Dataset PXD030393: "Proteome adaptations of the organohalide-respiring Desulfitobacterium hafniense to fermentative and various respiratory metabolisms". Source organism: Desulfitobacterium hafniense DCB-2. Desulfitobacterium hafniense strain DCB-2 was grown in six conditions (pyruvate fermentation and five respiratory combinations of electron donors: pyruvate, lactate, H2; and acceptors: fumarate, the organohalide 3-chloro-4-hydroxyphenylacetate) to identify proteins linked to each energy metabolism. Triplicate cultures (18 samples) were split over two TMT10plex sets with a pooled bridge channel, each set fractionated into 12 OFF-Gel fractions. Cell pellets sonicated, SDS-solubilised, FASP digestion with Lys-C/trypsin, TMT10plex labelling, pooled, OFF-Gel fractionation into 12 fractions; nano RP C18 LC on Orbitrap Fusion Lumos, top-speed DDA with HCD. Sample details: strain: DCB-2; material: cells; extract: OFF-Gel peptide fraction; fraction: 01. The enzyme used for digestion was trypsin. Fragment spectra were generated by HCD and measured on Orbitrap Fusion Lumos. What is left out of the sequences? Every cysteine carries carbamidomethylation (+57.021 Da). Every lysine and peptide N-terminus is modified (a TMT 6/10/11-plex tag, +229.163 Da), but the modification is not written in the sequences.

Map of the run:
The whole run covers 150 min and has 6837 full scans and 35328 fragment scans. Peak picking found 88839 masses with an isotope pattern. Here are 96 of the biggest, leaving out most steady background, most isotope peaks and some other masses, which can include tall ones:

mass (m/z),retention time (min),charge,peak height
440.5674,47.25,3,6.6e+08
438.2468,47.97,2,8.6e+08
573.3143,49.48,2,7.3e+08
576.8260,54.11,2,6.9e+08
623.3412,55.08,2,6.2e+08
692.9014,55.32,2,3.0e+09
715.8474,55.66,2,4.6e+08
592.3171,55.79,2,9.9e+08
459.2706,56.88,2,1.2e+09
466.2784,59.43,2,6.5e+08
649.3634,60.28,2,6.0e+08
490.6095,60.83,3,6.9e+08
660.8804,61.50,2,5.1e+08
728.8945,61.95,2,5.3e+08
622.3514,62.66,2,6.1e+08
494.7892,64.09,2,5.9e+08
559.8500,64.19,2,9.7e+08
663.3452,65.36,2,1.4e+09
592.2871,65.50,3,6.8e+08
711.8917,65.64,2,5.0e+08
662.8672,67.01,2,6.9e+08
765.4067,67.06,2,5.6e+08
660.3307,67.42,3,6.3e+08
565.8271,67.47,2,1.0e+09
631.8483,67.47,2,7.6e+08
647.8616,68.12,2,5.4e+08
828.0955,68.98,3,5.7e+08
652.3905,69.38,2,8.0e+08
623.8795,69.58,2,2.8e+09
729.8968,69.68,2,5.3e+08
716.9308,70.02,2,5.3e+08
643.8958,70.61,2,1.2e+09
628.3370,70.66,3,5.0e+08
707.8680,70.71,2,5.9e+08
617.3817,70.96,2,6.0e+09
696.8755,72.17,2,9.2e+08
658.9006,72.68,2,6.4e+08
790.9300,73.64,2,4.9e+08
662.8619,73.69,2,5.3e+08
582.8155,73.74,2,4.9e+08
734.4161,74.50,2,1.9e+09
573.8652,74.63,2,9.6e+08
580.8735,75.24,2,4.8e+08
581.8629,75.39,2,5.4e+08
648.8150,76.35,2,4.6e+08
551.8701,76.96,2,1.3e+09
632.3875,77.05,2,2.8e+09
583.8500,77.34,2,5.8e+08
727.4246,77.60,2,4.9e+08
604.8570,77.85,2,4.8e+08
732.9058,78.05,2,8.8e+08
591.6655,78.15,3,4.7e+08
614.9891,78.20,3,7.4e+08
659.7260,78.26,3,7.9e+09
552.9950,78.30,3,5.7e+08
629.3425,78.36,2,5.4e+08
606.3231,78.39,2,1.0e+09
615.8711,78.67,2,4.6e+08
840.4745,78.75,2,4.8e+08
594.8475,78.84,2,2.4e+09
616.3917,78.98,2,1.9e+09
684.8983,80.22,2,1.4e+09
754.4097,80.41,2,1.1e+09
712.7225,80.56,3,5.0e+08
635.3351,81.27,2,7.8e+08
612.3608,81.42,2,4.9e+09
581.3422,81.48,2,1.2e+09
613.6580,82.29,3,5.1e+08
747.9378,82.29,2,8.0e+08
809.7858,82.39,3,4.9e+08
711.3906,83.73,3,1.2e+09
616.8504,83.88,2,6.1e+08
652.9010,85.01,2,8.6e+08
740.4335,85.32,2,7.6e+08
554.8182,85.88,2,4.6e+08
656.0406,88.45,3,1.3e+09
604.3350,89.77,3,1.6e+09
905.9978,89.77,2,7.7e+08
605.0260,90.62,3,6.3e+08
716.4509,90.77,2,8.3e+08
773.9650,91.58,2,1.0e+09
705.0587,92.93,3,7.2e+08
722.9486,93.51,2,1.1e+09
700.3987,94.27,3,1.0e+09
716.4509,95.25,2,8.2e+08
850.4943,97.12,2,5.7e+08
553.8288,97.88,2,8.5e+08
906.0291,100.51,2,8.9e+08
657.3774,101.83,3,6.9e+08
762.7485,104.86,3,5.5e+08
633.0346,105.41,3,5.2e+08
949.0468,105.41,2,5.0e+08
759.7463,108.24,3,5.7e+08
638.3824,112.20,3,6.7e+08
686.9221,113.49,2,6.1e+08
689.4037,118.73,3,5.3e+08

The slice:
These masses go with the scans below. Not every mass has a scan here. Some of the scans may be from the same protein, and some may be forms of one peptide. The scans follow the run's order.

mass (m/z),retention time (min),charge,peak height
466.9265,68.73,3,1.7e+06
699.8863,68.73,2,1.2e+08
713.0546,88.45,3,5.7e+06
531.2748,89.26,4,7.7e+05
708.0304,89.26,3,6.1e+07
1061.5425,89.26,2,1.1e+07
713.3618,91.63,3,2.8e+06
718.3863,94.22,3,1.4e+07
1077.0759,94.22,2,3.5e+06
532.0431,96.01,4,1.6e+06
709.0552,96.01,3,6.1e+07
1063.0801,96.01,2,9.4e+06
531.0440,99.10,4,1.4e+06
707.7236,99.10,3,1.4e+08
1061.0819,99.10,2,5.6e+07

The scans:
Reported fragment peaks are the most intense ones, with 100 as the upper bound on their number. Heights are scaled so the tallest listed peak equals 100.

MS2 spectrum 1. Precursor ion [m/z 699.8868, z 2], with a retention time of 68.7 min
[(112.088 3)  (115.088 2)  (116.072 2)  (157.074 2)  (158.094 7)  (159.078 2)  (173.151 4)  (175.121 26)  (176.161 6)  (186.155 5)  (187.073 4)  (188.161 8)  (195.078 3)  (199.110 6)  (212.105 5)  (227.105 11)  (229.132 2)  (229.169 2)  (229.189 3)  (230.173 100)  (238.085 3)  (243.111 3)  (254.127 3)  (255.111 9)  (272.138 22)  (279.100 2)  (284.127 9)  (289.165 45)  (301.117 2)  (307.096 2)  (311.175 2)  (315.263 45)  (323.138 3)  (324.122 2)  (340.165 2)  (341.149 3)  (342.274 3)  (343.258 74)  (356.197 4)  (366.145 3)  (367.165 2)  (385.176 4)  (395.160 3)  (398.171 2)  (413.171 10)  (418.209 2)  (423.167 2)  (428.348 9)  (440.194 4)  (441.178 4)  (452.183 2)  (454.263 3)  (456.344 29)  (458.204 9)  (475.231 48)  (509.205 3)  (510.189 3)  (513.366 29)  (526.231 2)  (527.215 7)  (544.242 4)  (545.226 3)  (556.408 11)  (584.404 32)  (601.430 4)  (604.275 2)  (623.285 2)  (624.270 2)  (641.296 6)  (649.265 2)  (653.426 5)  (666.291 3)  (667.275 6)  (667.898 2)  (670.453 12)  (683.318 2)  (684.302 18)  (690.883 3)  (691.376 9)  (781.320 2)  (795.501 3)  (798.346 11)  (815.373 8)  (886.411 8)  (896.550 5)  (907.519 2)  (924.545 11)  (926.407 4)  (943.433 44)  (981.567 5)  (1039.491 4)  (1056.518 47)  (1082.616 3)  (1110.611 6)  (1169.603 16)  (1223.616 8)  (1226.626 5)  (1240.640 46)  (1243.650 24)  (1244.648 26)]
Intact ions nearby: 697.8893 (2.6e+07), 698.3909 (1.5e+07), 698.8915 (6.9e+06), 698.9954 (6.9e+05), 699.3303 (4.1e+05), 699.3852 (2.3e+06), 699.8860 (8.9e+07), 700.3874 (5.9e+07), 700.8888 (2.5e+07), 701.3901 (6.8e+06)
Ion assignments: imm. R-NH3 = 112.09, y1-NH3 = 158.09, int(EG-CO) = 159.08, y1 = 175.12, int(EG) = 187.07, int(PE-CO) = 199.11, int(NP) = 212.11, int(PE) = 227.11, intact tag = 230.17, int(GAN) = 243.11, y2-NH3 = 272.14, int(PEG) = 284.13, y2 = 289.17, int(GEN) = 301.12, a1 = 315.26, int(NPE-H2O) = 323.14, int(GANP) = 340.17, int(NPE) = 341.15, b1 = 343.26, int(IGAN) = 356.20, int(NPEG) = 398.17, int(PEGE) = 413.17, y3 = 418.21, a2 = 428.35, b2 = 456.34, y4-NH3 = 458.20, y4 = 475.23, b3 = 513.37, int(PEGEN) = 527.22, a4 = 556.41, b4 = 584.40, y5 = 604.28, y6-H2O = 683.32, y6-NH3 = 684.30, precursor-H2O++ = 690.88, precursor-NH3++ = 691.38, b6 = 795.50, y7-NH3 = 798.35, y7 = 815.37, y8 = 886.41, a7 = 896.55, b7-NH3 = 907.52, b7 = 924.55, y9-NH3 = 926.41, y9 = 943.43, b8 = 981.57, y10-NH3 = 1039.49, y10 = 1056.52, a9 = 1082.62, b9 = 1110.61
Potential peptides:
#1 LIGANPEGENR, probability 0.99

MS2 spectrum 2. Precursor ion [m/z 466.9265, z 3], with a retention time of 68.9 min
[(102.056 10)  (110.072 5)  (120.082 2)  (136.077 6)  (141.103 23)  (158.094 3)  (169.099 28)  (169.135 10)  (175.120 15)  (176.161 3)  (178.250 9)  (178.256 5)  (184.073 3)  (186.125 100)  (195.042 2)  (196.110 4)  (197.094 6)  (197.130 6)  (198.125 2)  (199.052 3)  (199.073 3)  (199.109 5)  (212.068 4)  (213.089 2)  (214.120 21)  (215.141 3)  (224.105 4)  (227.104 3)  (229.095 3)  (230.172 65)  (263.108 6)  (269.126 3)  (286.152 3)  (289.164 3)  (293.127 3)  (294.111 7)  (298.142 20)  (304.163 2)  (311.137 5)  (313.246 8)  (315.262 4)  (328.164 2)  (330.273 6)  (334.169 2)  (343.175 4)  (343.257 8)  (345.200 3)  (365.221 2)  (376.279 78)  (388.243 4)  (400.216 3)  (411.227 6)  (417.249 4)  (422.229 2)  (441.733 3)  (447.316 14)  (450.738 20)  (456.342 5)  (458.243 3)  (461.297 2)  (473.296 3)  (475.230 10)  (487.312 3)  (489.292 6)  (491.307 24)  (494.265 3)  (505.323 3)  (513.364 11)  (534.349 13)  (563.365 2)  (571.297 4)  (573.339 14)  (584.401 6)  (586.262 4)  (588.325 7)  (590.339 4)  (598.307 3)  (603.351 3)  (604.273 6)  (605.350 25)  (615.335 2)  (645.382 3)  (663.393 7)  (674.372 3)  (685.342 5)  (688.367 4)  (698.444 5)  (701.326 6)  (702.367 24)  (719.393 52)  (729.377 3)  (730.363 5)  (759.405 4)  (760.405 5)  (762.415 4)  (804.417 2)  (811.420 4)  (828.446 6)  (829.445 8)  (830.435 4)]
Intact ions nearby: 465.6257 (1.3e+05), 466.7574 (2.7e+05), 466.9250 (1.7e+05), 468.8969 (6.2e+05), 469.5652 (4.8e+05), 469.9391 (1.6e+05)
Same neutral mass as scan 1, in a different charge state and at about the same time. Shared peaks include scan 1's b1, b2, b3, b4, y1, y2, y4 and y5.
Ion assignments: imm. E = 102.06, y1-NH3 = 158.09, y1 = 175.12, intact tag = 230.17, y2 = 289.16, a1 = 315.26, b1 = 343.26, b2 = 456.34, y4 = 475.23, b3 = 513.36, b4 = 584.40, y5-H2O = 586.26, y5 = 604.27, b5 = 698.44, y6 = 701.33
Potential peptides:
#1 LIGANPEGENR, probability 0.90

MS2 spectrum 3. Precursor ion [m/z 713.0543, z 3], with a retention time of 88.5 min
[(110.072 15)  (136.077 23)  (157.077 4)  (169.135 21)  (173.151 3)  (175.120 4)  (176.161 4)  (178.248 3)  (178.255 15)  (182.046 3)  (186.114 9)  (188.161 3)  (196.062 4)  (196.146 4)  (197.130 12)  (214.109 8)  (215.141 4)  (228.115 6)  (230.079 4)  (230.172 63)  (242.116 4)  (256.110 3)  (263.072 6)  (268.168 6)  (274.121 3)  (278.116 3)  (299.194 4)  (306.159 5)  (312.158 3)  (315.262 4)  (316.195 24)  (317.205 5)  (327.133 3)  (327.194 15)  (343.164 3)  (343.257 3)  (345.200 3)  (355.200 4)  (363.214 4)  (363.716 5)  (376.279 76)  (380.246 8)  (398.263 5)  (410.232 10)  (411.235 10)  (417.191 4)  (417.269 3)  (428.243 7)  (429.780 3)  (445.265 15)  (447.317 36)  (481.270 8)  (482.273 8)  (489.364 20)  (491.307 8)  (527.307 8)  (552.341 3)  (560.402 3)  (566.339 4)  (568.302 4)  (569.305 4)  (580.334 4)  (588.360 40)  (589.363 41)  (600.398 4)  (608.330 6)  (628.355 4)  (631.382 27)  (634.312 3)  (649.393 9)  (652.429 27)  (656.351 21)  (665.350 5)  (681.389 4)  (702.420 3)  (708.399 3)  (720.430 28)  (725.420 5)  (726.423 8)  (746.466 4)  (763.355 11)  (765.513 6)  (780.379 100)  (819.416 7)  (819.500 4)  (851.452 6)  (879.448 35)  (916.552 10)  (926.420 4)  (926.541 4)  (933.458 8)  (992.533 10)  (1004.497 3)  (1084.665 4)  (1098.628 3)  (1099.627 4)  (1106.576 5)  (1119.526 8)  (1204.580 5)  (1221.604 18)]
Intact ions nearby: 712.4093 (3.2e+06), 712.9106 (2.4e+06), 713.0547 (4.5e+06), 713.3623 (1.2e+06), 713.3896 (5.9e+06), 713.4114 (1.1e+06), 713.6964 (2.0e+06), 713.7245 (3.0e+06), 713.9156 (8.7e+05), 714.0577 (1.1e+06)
Ion assignments: imm. Y = 136.08, intact tag = 230.17, int(PVA) = 268.17, int(DPV) = 312.16, b1 = 317.21, int(NDP) = 327.13, int(IND) = 343.16, y1 = 376.28, a2 = 417.27, b2 = 445.27, y2 = 447.32, a3 = 580.33, b3 = 608.33, y3-H2O = 631.38, y3 = 649.39, b4 = 665.35, y4-H2O = 702.42, y4 = 720.43, b5-NH3 = 763.36, b5 = 780.38, y5 = 819.50, a6 = 851.45, b6 = 879.45, y6 = 916.55, b7 = 992.53, b8 = 1106.58, b9-NH3 = 1204.58, b9 = 1221.60
Potential peptides:
#1 SQYGDVINDPVAW[+15.9949]AK, probability 0.90

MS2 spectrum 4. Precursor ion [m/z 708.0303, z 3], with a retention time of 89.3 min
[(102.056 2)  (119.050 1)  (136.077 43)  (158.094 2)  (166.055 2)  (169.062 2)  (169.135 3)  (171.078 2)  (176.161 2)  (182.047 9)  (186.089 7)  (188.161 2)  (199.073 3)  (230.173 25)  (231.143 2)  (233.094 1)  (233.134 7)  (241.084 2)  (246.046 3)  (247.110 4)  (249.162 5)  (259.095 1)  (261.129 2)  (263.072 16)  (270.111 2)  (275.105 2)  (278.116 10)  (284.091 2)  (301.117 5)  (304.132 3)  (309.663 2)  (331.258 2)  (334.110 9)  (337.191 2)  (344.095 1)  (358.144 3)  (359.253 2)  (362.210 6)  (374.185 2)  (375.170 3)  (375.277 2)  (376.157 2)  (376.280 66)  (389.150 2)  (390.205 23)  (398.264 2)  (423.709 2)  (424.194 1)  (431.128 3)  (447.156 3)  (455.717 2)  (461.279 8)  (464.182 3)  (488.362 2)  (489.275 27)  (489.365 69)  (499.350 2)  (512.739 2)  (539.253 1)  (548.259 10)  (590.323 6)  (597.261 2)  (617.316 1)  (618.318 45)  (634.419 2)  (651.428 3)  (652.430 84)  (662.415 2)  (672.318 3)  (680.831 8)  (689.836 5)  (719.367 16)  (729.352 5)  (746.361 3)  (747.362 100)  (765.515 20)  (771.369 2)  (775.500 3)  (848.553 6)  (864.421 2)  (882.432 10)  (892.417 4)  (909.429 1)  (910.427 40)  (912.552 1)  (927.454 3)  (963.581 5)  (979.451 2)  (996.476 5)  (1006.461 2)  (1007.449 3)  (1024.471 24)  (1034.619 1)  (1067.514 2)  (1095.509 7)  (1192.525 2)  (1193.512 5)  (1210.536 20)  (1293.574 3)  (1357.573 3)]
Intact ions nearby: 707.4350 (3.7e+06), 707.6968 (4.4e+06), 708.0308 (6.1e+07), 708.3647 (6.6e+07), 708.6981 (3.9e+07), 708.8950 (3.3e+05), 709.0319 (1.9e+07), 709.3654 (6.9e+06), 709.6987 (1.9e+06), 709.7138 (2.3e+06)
Ion assignments: imm. E = 102.06, imm. Y = 136.08, int(NA-CO) = 158.09, int(NA) = 186.09, intact tag = 230.17, int(M[+15.9949]I-CO) = 233.13, int(EE-H2O) = 241.08, int(EE) = 259.10, int(M[+15.9949]I) = 261.13, int(DM[+15.9949]) = 263.07, int(YN) = 278.12, int(NAD) = 301.12, int(ADM[+15.9949]) = 334.11, y1-NH3 = 359.25, a1 = 362.21, int(DM[+15.9949]I) = 376.16, y1 = 376.28, b1 = 390.21, int(M[+15.9949]IY) = 424.19, a2 = 461.28, int(YNAD) = 464.18, b2 = 489.28, y2 = 489.37, a3 = 590.32, b3 = 618.32, y3-H2O = 634.42, y3 = 652.43, a4 = 719.37, b4-H2O = 729.35, b4 = 747.36, y4 = 765.52, y5-CH4SO = 848.55, a5 = 882.43, b5-H2O = 892.42, b5 = 910.43, y5 = 912.55, y6-CH4SO = 963.58, a6 = 996.48, b6-H2O = 1006.46, b6-NH3 = 1007.45, b6 = 1024.47, y7-CH4SO = 1034.62, a7 = 1067.51, b7 = 1095.51, b8-H2O = 1192.53, b8-NH3 = 1193.51, b8 = 1210.54, b9-CH4SO = 1293.57, b9 = 1357.57
Potential peptides:
#1 CVEEYNADM[+15.9949]IYLK, probability 0.99

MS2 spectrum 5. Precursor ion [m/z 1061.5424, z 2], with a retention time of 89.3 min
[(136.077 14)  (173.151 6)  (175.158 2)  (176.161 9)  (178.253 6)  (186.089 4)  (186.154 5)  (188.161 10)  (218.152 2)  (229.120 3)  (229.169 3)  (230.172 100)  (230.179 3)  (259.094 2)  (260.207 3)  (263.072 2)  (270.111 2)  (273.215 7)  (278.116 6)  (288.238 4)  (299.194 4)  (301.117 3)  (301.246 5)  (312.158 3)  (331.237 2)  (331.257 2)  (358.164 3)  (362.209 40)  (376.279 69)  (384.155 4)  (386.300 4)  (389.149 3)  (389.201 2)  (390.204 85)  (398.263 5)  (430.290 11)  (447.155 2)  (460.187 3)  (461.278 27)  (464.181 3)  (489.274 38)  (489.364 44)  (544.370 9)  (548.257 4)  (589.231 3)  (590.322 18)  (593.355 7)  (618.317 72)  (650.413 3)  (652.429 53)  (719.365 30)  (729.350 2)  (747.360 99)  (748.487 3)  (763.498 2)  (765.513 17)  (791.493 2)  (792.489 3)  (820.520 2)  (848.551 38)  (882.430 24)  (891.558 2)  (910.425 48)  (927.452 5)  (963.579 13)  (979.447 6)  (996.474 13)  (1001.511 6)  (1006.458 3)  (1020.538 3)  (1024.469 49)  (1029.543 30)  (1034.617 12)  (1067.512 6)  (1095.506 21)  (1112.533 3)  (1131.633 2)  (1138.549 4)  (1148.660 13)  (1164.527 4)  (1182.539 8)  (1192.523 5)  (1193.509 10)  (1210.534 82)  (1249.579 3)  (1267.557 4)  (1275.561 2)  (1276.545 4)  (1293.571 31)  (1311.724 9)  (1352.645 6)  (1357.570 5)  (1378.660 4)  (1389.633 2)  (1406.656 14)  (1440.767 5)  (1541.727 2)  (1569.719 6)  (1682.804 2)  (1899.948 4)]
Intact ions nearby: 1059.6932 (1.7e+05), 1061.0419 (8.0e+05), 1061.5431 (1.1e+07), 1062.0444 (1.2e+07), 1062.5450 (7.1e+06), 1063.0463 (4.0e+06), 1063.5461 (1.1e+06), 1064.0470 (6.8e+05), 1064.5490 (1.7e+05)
The same neutral mass as scan 4, at another charge and at about the same time. The peaks in common include scan 4's b6, b7, b8, b9, y1, y2, y3 and y4.
Ion assignments: imm. Y = 136.08, int(NA) = 186.09, int(VE) = 229.12, intact tag = 230.17, int(EE) = 259.09, int(DM[+15.9949]) = 263.07, int(YN) = 278.12, int(NAD) = 301.12, int(VEE) = 358.16, a1 = 362.21, y1 = 376.28, b1 = 390.20, a2 = 461.28, int(YNAD) = 464.18, b2 = 489.27, y2 = 489.36, a3 = 590.32, b3 = 618.32, y3 = 652.43, a4 = 719.37, b4-H2O = 729.35, b4 = 747.36, y4-NH3 = 748.49, y4 = 765.51, y5-CH4SO = 848.55, a5 = 882.43, b5 = 910.43, y6-CH4SO = 963.58, a6 = 996.47, b6-H2O = 1006.46, b6 = 1024.47, precursor-CH4SO++ = 1029.54, y7-CH4SO = 1034.62, a7 = 1067.51, b7 = 1095.51, y8-CH4SO = 1148.66, a8 = 1182.54, b8-H2O = 1192.52, b8-NH3 = 1193.51, b8 = 1210.53, b9-CH4SO = 1293.57, y9-CH4SO = 1311.72, b9 = 1357.57, b10-CH4SO = 1406.66, y10-CH4SO = 1440.77, b11-CH4SO = 1569.72, b12-CH4SO = 1682.80
Potential peptides:
#1 CVEEYNADM[+15.9949]IYLK, probability 0.99

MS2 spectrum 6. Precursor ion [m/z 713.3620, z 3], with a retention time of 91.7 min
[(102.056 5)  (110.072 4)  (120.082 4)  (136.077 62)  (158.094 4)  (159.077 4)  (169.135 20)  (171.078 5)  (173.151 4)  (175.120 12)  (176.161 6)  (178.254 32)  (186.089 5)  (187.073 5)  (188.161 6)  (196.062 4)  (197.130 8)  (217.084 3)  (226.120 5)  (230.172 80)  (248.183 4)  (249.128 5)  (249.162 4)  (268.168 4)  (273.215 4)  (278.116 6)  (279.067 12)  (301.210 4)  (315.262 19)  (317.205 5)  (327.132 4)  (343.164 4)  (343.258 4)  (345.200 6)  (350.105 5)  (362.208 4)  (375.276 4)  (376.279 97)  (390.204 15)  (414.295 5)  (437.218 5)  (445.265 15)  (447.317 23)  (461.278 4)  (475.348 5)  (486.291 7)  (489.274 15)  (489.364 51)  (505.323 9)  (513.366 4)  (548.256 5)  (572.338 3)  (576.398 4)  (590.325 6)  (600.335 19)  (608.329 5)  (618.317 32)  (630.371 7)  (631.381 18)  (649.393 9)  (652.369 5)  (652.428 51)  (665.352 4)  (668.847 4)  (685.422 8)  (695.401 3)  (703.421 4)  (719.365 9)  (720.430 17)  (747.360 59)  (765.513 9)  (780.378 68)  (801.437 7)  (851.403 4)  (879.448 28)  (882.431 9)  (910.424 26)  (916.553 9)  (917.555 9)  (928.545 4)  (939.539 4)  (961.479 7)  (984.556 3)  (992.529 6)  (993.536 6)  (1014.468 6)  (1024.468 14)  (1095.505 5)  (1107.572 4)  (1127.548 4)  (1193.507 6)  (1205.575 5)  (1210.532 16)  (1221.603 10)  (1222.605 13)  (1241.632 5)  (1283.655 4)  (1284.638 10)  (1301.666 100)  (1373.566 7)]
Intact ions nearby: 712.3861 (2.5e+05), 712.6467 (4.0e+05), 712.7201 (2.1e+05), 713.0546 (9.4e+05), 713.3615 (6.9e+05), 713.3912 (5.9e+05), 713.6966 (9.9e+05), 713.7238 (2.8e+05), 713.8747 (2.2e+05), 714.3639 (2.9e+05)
Compared with scan 5, the neutral mass is about 15.99 Da heavier. Shared peaks include that scan's b5, b6, b7, b8, y1, y2, y3 and y4. Shifted by that mass: scan 5's b9 to 1373.57.
Ion assignments: imm. E = 102.06, imm. Y = 136.08, intact tag = 230.17, int(ADM[+31.9898]) = 350.11, a1 = 362.21, y1 = 376.28, b1 = 390.20, a2 = 461.28, b2 = 489.27, y2 = 489.36, a3 = 590.33, b3 = 618.32, y3 = 652.43, a4 = 719.37, b4 = 747.36, y4 = 765.51, a5 = 882.43, b5 = 910.42, y5 = 928.55, b6 = 1024.47, b7 = 1095.51, b8-NH3 = 1193.51, b8 = 1210.53, b9 = 1373.57
Potential peptides:
#1 CVEEYNADM[+31.9898]IYLK, probability 0.90

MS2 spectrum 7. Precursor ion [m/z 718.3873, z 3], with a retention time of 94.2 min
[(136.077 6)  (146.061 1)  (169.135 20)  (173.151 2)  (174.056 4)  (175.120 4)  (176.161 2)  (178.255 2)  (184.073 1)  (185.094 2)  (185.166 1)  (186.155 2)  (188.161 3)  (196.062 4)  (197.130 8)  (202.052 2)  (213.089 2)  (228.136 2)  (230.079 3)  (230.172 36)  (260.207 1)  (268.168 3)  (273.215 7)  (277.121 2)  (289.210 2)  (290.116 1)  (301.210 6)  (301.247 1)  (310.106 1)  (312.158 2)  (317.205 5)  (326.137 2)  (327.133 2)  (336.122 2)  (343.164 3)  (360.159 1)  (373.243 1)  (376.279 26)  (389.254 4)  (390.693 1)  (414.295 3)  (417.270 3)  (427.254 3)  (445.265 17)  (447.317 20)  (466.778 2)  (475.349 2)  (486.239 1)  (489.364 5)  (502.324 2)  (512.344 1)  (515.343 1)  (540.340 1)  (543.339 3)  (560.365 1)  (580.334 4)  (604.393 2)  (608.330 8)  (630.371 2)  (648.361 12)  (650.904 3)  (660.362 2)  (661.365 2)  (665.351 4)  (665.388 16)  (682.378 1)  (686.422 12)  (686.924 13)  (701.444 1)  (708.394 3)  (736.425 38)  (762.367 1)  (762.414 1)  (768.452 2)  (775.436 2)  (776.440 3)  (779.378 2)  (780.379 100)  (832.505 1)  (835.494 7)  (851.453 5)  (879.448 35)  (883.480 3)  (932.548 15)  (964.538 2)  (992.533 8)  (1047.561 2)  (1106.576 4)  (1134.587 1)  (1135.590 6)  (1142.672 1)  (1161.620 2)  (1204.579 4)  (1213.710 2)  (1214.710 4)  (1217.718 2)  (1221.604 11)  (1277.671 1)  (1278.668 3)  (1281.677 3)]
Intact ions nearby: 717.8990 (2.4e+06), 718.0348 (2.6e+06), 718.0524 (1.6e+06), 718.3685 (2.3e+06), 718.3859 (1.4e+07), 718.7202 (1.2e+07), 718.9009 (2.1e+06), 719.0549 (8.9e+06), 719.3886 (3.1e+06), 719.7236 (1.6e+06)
Compared with scan 3, this peptide measures about 16.00 Da heavier. Shared peaks include that scan's b4, b5, b6, b7, b8, b9, y1 and y2. Moved by the same mass: that scan's y3 to 665.39, y4 to 736.43, y5 to 835.49, y6 to 932.55.
Ion assignments: imm. Y = 136.08, int(PV-CO) = 169.14, int(DP-CO) = 185.09, int(PV) = 197.13, int(DP) = 213.09, int(IN) = 228.14, int(ND) = 230.08, intact tag = 230.17, int(PVA) = 268.17, a1 = 289.21, int(AW[+31.9898]) = 290.12, int(DPV) = 312.16, b1 = 317.21, int(NDP) = 327.13, int(YGD) = 336.12, int(IND) = 343.16, y1 = 376.28, a2 = 417.27, b2-H2O = 427.25, b2 = 445.27, y2 = 447.32, y6++ = 466.78, int(PVAW[+31.9898]) = 486.24, a3 = 580.33, b3 = 608.33, y3-NH3 = 648.36, b4 = 665.35, y3 = 665.39, y4 = 736.43, b5-H2O = 762.37, b5 = 780.38, y5 = 835.49, a6 = 851.45, b6 = 879.45, y6 = 932.55, a7 = 964.54, b7 = 992.53, b8 = 1106.58, y8 = 1161.62, b9-NH3 = 1204.58, b9 = 1221.60
Potential peptides:
#1 SQYGDVINDPVAW[+31.9898]AK, probability 0.90

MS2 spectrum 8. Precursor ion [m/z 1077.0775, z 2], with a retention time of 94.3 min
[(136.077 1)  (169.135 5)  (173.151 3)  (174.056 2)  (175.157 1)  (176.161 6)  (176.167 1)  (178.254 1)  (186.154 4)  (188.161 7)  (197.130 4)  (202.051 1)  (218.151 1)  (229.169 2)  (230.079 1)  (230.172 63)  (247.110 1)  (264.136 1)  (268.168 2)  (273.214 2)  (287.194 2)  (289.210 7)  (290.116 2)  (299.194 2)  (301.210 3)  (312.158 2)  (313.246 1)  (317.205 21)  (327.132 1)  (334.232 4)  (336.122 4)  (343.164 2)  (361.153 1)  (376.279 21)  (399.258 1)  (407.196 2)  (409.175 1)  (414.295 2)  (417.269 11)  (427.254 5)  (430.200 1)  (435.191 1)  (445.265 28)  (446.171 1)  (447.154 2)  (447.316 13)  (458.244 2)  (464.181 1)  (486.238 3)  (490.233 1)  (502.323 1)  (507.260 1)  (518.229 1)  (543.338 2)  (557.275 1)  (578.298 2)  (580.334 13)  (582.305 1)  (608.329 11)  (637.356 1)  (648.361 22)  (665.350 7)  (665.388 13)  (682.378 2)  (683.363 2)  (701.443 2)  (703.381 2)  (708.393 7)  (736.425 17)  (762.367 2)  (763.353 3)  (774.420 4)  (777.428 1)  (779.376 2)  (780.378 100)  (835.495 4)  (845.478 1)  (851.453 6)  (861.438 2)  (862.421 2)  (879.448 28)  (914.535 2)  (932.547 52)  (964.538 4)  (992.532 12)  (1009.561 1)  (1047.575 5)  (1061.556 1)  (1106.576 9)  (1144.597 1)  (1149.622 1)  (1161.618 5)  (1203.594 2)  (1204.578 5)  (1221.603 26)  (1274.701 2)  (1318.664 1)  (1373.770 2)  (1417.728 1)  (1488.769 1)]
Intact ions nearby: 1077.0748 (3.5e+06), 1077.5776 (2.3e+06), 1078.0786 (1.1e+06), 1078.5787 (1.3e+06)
The same neutral mass as scan 7, at another charge and at about the same time. Shared peaks include scan 7's b9, y1, y2, y3, y4, y5, y6 and y8.
Ion assignments: imm. Y = 136.08, int(PV-CO) = 169.14, int(PV) = 197.13, int(ND) = 230.08, intact tag = 230.17, int(PVA) = 268.17, a1 = 289.21, int(AW[+31.9898]) = 290.12, int(DPV) = 312.16, b1 = 317.21, int(NDP) = 327.13, int(YGD) = 336.12, int(IND) = 343.16, int(AW[+31.9898]A) = 361.15, y1 = 376.28, a2 = 417.27, b2-H2O = 427.25, int(YGDV) = 435.19, b2 = 445.27, y2 = 447.32, int(QYGD) = 464.18, int(PVAW[+31.9898]) = 486.24, int(PVAW[+31.9898]A) = 557.28, a3 = 580.33, b3 = 608.33, a4 = 637.36, y3-NH3 = 648.36, b4 = 665.35, y3 = 665.39, y4 = 736.43, b5-H2O = 762.37, b5-NH3 = 763.35, b5 = 780.38, y5 = 835.50, a6 = 851.45, b6-H2O = 861.44, b6-NH3 = 862.42, b6 = 879.45, y6 = 932.55, a7 = 964.54, b7 = 992.53, y7 = 1047.58, b8 = 1106.58, y8-NH3 = 1144.60, y8 = 1161.62, b9-H2O = 1203.59, b9-NH3 = 1204.58, b9 = 1221.60, y9 = 1274.70, b10 = 1318.66, y10 = 1373.77, b11 = 1417.73, b12 = 1488.77
Potential peptides:
#1 SQYGDVINDPVAW[+31.9898]AK, probability 0.90

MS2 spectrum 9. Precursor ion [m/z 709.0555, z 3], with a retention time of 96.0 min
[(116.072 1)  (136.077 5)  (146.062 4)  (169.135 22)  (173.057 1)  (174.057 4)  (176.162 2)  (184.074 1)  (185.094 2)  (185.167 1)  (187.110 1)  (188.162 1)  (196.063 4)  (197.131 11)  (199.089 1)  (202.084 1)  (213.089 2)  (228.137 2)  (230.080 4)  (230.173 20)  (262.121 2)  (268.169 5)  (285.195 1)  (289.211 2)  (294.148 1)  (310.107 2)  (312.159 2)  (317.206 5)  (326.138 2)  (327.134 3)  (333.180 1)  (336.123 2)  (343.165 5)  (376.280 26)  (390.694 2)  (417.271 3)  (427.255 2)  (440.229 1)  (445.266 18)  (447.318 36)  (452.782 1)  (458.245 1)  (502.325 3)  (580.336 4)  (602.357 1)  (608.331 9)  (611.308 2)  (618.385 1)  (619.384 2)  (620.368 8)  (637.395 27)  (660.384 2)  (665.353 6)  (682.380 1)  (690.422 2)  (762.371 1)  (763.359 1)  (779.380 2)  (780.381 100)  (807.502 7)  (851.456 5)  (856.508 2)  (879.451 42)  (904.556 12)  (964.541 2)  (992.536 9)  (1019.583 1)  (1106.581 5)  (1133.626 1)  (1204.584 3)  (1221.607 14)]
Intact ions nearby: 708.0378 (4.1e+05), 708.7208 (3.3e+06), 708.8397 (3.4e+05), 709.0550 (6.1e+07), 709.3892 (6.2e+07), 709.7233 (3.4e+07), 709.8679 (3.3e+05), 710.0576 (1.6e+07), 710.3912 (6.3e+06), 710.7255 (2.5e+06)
Relative to scan 3, the neutral mass is about 12.00 Da lighter. Recurring here: scan 3's b4, b5, b6, b7, b8, b9, y1 and y2. Moved by the same mass: that scan's y3 to 637.40, y5 to 807.50, y6 to 904.56.
Ion assignments: imm. Y = 136.08, int(PV-CO) = 169.14, int(GD) = 173.06, int(DP-CO) = 185.09, int(PV) = 197.13, int(ND-CO) = 202.08, int(DP) = 213.09, int(IN) = 228.14, int(ND) = 230.08, intact tag = 230.17, int(AW[+3.9949]) = 262.12, int(PVA) = 268.17, a1 = 289.21, int(DPV) = 312.16, b1 = 317.21, int(NDP) = 327.13, int(YGD) = 336.12, int(IND) = 343.17, y1 = 376.28, a2 = 417.27, b2-H2O = 427.26, b2 = 445.27, y2 = 447.32, y6++ = 452.78, int(PVAW[+3.9949]) = 458.25, a3 = 580.34, b3 = 608.33, y3-H2O = 619.38, y3-NH3 = 620.37, y3 = 637.40, b4 = 665.35, y4-H2O = 690.42, b5-H2O = 762.37, b5-NH3 = 763.36, b5 = 780.38, y5 = 807.50, a6 = 851.46, b6 = 879.45, y6 = 904.56, a7 = 964.54, b7 = 992.54, y7 = 1019.58, b8 = 1106.58, y8 = 1133.63, b9-NH3 = 1204.58, b9 = 1221.61
Potential peptides:
#1 SQYGDVINDPVAW[+3.9949]AK, probability 0.90

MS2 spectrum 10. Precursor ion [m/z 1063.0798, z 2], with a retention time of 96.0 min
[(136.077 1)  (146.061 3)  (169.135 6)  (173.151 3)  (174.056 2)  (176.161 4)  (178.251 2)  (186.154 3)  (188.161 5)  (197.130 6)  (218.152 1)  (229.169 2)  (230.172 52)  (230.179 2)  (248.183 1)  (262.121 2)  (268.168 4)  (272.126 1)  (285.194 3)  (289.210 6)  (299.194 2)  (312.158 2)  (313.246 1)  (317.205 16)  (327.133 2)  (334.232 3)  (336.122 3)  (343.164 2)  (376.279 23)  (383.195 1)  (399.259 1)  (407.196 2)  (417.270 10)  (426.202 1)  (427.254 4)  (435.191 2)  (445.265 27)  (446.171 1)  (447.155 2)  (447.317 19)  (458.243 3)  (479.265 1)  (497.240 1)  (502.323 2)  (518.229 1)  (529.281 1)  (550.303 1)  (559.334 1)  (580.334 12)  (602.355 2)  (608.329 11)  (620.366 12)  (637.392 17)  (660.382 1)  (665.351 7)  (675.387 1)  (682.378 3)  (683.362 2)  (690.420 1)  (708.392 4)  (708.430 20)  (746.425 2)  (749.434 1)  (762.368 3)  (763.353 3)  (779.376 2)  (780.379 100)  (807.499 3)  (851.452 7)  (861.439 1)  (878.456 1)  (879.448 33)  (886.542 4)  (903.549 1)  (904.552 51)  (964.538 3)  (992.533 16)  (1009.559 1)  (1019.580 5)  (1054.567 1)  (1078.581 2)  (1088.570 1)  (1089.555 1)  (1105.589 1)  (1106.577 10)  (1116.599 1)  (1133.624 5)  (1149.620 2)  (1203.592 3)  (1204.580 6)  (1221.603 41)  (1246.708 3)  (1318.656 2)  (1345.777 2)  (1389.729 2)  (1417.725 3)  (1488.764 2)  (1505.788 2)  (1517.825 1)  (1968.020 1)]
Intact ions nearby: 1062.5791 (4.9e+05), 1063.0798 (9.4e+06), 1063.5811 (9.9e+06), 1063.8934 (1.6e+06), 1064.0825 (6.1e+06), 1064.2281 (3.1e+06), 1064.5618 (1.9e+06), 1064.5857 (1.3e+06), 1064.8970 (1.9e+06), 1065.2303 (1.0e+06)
Same neutral mass as scan 9, at another charge and at about the same time. The peaks in common include scan 9's b9, y1, y2, y3, y5, y6, y7 and y8.
Ion assignments: imm. Y = 136.08, int(PV-CO) = 169.14, int(PV) = 197.13, intact tag = 230.17, int(AW[+3.9949]) = 262.12, int(PVA) = 268.17, int(GDV) = 272.13, a1 = 289.21, int(DPV) = 312.16, b1 = 317.21, int(NDP) = 327.13, int(YGD) = 336.12, int(IND) = 343.16, y1 = 376.28, int(DPVA) = 383.20, a2 = 417.27, int(NDPV) = 426.20, b2-H2O = 427.25, int(YGDV) = 435.19, b2 = 445.27, y2 = 447.32, int(PVAW[+3.9949]) = 458.24, int(PVAW[+3.9949]A) = 529.28, a3 = 580.33, b3 = 608.33, y3-NH3 = 620.37, y3 = 637.39, b4 = 665.35, y4-H2O = 690.42, y4 = 708.43, b5-H2O = 762.37, b5-NH3 = 763.35, b5 = 780.38, y5 = 807.50, a6 = 851.45, b6-H2O = 861.44, b6 = 879.45, y6 = 904.55, a7 = 964.54, b7 = 992.53, y7 = 1019.58, precursor-NH3++ = 1054.57, a8 = 1078.58, b8-H2O = 1088.57, b8-NH3 = 1089.56, b8 = 1106.58, y8-NH3 = 1116.60, y8 = 1133.62, b9-H2O = 1203.59, b9-NH3 = 1204.58, b9 = 1221.60, y9 = 1246.71, b10 = 1318.66, y10 = 1345.78, a11 = 1389.73, b11 = 1417.73, b12 = 1488.76, y12 = 1517.83
Potential peptides:
#1 SQYGDVINDPVAW[+3.9949]AK, probability 0.90

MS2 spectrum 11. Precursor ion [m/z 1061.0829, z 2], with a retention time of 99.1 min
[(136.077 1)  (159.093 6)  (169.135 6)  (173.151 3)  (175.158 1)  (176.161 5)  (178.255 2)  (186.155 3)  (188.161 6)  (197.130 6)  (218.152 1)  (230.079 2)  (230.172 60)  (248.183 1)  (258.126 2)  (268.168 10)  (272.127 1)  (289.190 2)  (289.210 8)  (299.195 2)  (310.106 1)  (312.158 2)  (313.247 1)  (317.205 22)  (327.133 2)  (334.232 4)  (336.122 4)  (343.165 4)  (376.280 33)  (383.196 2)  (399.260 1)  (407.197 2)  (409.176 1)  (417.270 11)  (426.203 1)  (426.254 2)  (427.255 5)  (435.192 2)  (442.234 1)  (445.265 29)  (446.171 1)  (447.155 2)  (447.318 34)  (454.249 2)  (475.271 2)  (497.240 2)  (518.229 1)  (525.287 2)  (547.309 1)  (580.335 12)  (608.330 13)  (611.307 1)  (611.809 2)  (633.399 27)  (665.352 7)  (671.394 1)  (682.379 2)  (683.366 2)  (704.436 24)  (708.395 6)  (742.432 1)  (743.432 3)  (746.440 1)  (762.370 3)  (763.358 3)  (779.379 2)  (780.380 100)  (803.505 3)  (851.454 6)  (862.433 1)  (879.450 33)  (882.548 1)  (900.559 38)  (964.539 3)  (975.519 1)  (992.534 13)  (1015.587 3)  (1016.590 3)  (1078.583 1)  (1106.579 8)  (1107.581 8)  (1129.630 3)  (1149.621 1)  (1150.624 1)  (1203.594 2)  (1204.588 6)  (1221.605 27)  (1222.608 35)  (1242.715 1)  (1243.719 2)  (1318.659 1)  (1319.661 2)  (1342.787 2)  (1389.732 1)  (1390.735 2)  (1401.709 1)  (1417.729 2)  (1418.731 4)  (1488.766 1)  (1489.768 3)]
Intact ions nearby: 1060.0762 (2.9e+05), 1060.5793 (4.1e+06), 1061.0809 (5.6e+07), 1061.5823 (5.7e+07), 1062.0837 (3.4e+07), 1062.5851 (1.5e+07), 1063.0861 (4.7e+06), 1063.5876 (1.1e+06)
Compared with scan 9, this peptide measures about 3.99 Da lighter. Recurring here: scan 9's b4, b5, b6, b7, b8, b9, y1 and y2. Moved by the same mass: scan 9's y3 to 633.40, y5 to 803.51, y6 to 900.56, y7 to 1015.59, y8 to 1129.63.
Ion assignments: imm. Y = 136.08, imm. W = 159.09, int(PV-CO) = 169.14, int(PV) = 197.13, int(ND) = 230.08, intact tag = 230.17, int(AW) = 258.13, int(PVA) = 268.17, int(GDV) = 272.13, a1 = 289.21, int(DPV) = 312.16, b1 = 317.21, int(NDP) = 327.13, int(YGD) = 336.12, int(IND) = 343.17, y1 = 376.28, int(DPVA) = 383.20, a2 = 417.27, int(NDPV) = 426.20, b2-H2O = 427.26, int(YGDV) = 435.19, int(DVIN) = 442.23, b2 = 445.27, y2 = 447.32, int(PVAW) = 454.25, int(PVAWA) = 525.29, a3 = 580.34, b3 = 608.33, y3 = 633.40, b4 = 665.35, y10++ = 671.39, y4 = 704.44, b5-H2O = 762.37, b5-NH3 = 763.36, b5 = 780.38, y5 = 803.51, a6 = 851.45, b6 = 879.45, y6 = 900.56, a7 = 964.54, b7 = 992.53, y7 = 1015.59, y7 isotope = 1016.59, a8 = 1078.58, b8 = 1106.58, b8 isotope = 1107.58, y8 = 1129.63, b9-H2O = 1203.59, b9-NH3 = 1204.59, b9 = 1221.61, b9 isotope = 1222.61, y9 = 1242.72, b10 = 1318.66, a11 = 1389.73, b11 = 1417.73, b12 = 1488.77
Potential peptides:
#1 SQYGDVINDPVAWAK, probability 0.99

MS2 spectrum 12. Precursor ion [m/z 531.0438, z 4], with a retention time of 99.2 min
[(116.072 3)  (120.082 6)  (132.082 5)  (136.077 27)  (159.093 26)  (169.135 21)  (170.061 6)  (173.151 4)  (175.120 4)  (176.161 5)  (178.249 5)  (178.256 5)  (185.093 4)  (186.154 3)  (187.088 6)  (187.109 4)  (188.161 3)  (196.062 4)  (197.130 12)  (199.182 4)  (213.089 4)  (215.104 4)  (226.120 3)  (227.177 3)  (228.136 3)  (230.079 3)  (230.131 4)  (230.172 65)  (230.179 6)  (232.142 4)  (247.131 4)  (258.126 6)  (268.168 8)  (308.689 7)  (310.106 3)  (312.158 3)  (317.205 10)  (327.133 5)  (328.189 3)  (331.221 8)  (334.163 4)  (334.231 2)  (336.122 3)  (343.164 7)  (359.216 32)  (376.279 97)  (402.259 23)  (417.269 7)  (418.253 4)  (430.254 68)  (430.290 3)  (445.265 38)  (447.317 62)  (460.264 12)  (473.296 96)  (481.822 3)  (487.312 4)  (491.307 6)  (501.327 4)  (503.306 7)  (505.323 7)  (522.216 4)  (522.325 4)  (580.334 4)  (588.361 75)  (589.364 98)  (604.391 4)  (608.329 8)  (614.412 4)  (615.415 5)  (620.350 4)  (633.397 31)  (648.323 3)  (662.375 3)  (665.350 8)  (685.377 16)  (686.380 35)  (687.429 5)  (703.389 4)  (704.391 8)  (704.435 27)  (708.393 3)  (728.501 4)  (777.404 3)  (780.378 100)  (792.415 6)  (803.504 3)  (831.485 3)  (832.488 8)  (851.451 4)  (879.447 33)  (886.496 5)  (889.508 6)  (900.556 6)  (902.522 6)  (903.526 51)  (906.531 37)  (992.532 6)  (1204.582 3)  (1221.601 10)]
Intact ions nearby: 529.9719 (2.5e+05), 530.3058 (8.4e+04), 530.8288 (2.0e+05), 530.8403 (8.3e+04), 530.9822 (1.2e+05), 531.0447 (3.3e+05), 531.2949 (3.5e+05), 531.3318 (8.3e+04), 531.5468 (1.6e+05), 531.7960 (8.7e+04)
The same neutral mass as scan 11, in a different charge state and at about the same time. Shared peaks include that scan's b7, b9, y1, y2, y3, y4, y5 and y6.
Ion assignments: imm. Y = 136.08, imm. W = 159.09, intact tag = 230.17, int(PVA) = 268.17, y3-NH3++ = 308.69, int(DPV) = 312.16, b1 = 317.21, int(NDP) = 327.13, int(DVI) = 328.19, int(YGD) = 336.12, int(IND) = 343.16, y1 = 376.28, y5++ = 402.26, a2 = 417.27, y2-NH3 = 430.29, b2 = 445.27, y2 = 447.32, a3 = 580.33, b3 = 608.33, y3 = 633.40, b4-NH3 = 648.32, b4 = 665.35, y4 = 704.44, b5 = 780.38, y5 = 803.50, a6 = 851.45, b6 = 879.45, y6 = 900.56, b7 = 992.53, b9-NH3 = 1204.58, b9 = 1221.60
Potential peptides:
#1 SQYGDVINDPVAWAK, probability 0.99

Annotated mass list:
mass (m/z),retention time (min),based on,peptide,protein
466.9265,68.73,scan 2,LIGANPEGENR,"CO dehydrogenase/acetyl-CoA synthase delta subunit, TIM barrel (B8FX98)"
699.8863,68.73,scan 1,LIGANPEGENR,"CO dehydrogenase/acetyl-CoA synthase delta subunit, TIM barrel (B8FX98)"
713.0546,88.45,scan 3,SQYGDVINDPVAW[+15.9949]AK,"CO dehydrogenase/acetyl-CoA synthase delta subunit, TIM barrel (B8FX98)"
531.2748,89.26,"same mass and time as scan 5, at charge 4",CVEEYNADM[+15.9949]IYLK,"CO dehydrogenase/acetyl-CoA synthase delta subunit, TIM barrel (B8FX98)"
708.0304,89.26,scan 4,CVEEYNADM[+15.9949]IYLK,"CO dehydrogenase/acetyl-CoA synthase delta subunit, TIM barrel (B8FX98)"
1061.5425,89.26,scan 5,CVEEYNADM[+15.9949]IYLK,"CO dehydrogenase/acetyl-CoA synthase delta subunit, TIM barrel (B8FX98)"
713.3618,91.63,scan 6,CVEEYNADM[+31.9898]IYLK,"CO dehydrogenase/acetyl-CoA synthase delta subunit, TIM barrel (B8FX98)"
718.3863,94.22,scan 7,SQYGDVINDPVAW[+31.9898]AK,"CO dehydrogenase/acetyl-CoA synthase delta subunit, TIM barrel (B8FX98)"
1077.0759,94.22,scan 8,SQYGDVINDPVAW[+31.9898]AK,"CO dehydrogenase/acetyl-CoA synthase delta subunit, TIM barrel (B8FX98)"
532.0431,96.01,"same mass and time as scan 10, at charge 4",SQYGDVINDPVAW[+3.9949]AK,"CO dehydrogenase/acetyl-CoA synthase delta subunit, TIM barrel (B8FX98)"
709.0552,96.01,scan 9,SQYGDVINDPVAW[+3.9949]AK,"CO dehydrogenase/acetyl-CoA synthase delta subunit, TIM barrel (B8FX98)"
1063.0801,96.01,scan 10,SQYGDVINDPVAW[+3.9949]AK,"CO dehydrogenase/acetyl-CoA synthase delta subunit, TIM barrel (B8FX98)"
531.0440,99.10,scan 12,SQYGDVINDPVAWAK,"CO dehydrogenase/acetyl-CoA synthase delta subunit, TIM barrel (B8FX98)"
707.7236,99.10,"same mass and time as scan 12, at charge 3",SQYGDVINDPVAWAK,"CO dehydrogenase/acetyl-CoA synthase delta subunit, TIM barrel (B8FX98)"
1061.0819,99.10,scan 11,SQYGDVINDPVAWAK,"CO dehydrogenase/acetyl-CoA synthase delta subunit, TIM barrel (B8FX98)"

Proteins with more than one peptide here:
- Scans 1, 2, 3, 4, 5, 6, 7, 8, 9, 10, 11 and 12: 3 peptides of CO dehydrogenase/acetyl-CoA synthase delta subunit, TIM barrel (Dhaf_2793, B8FX98). These scans cover residues 73-87 and 89-112 of its 322 residues.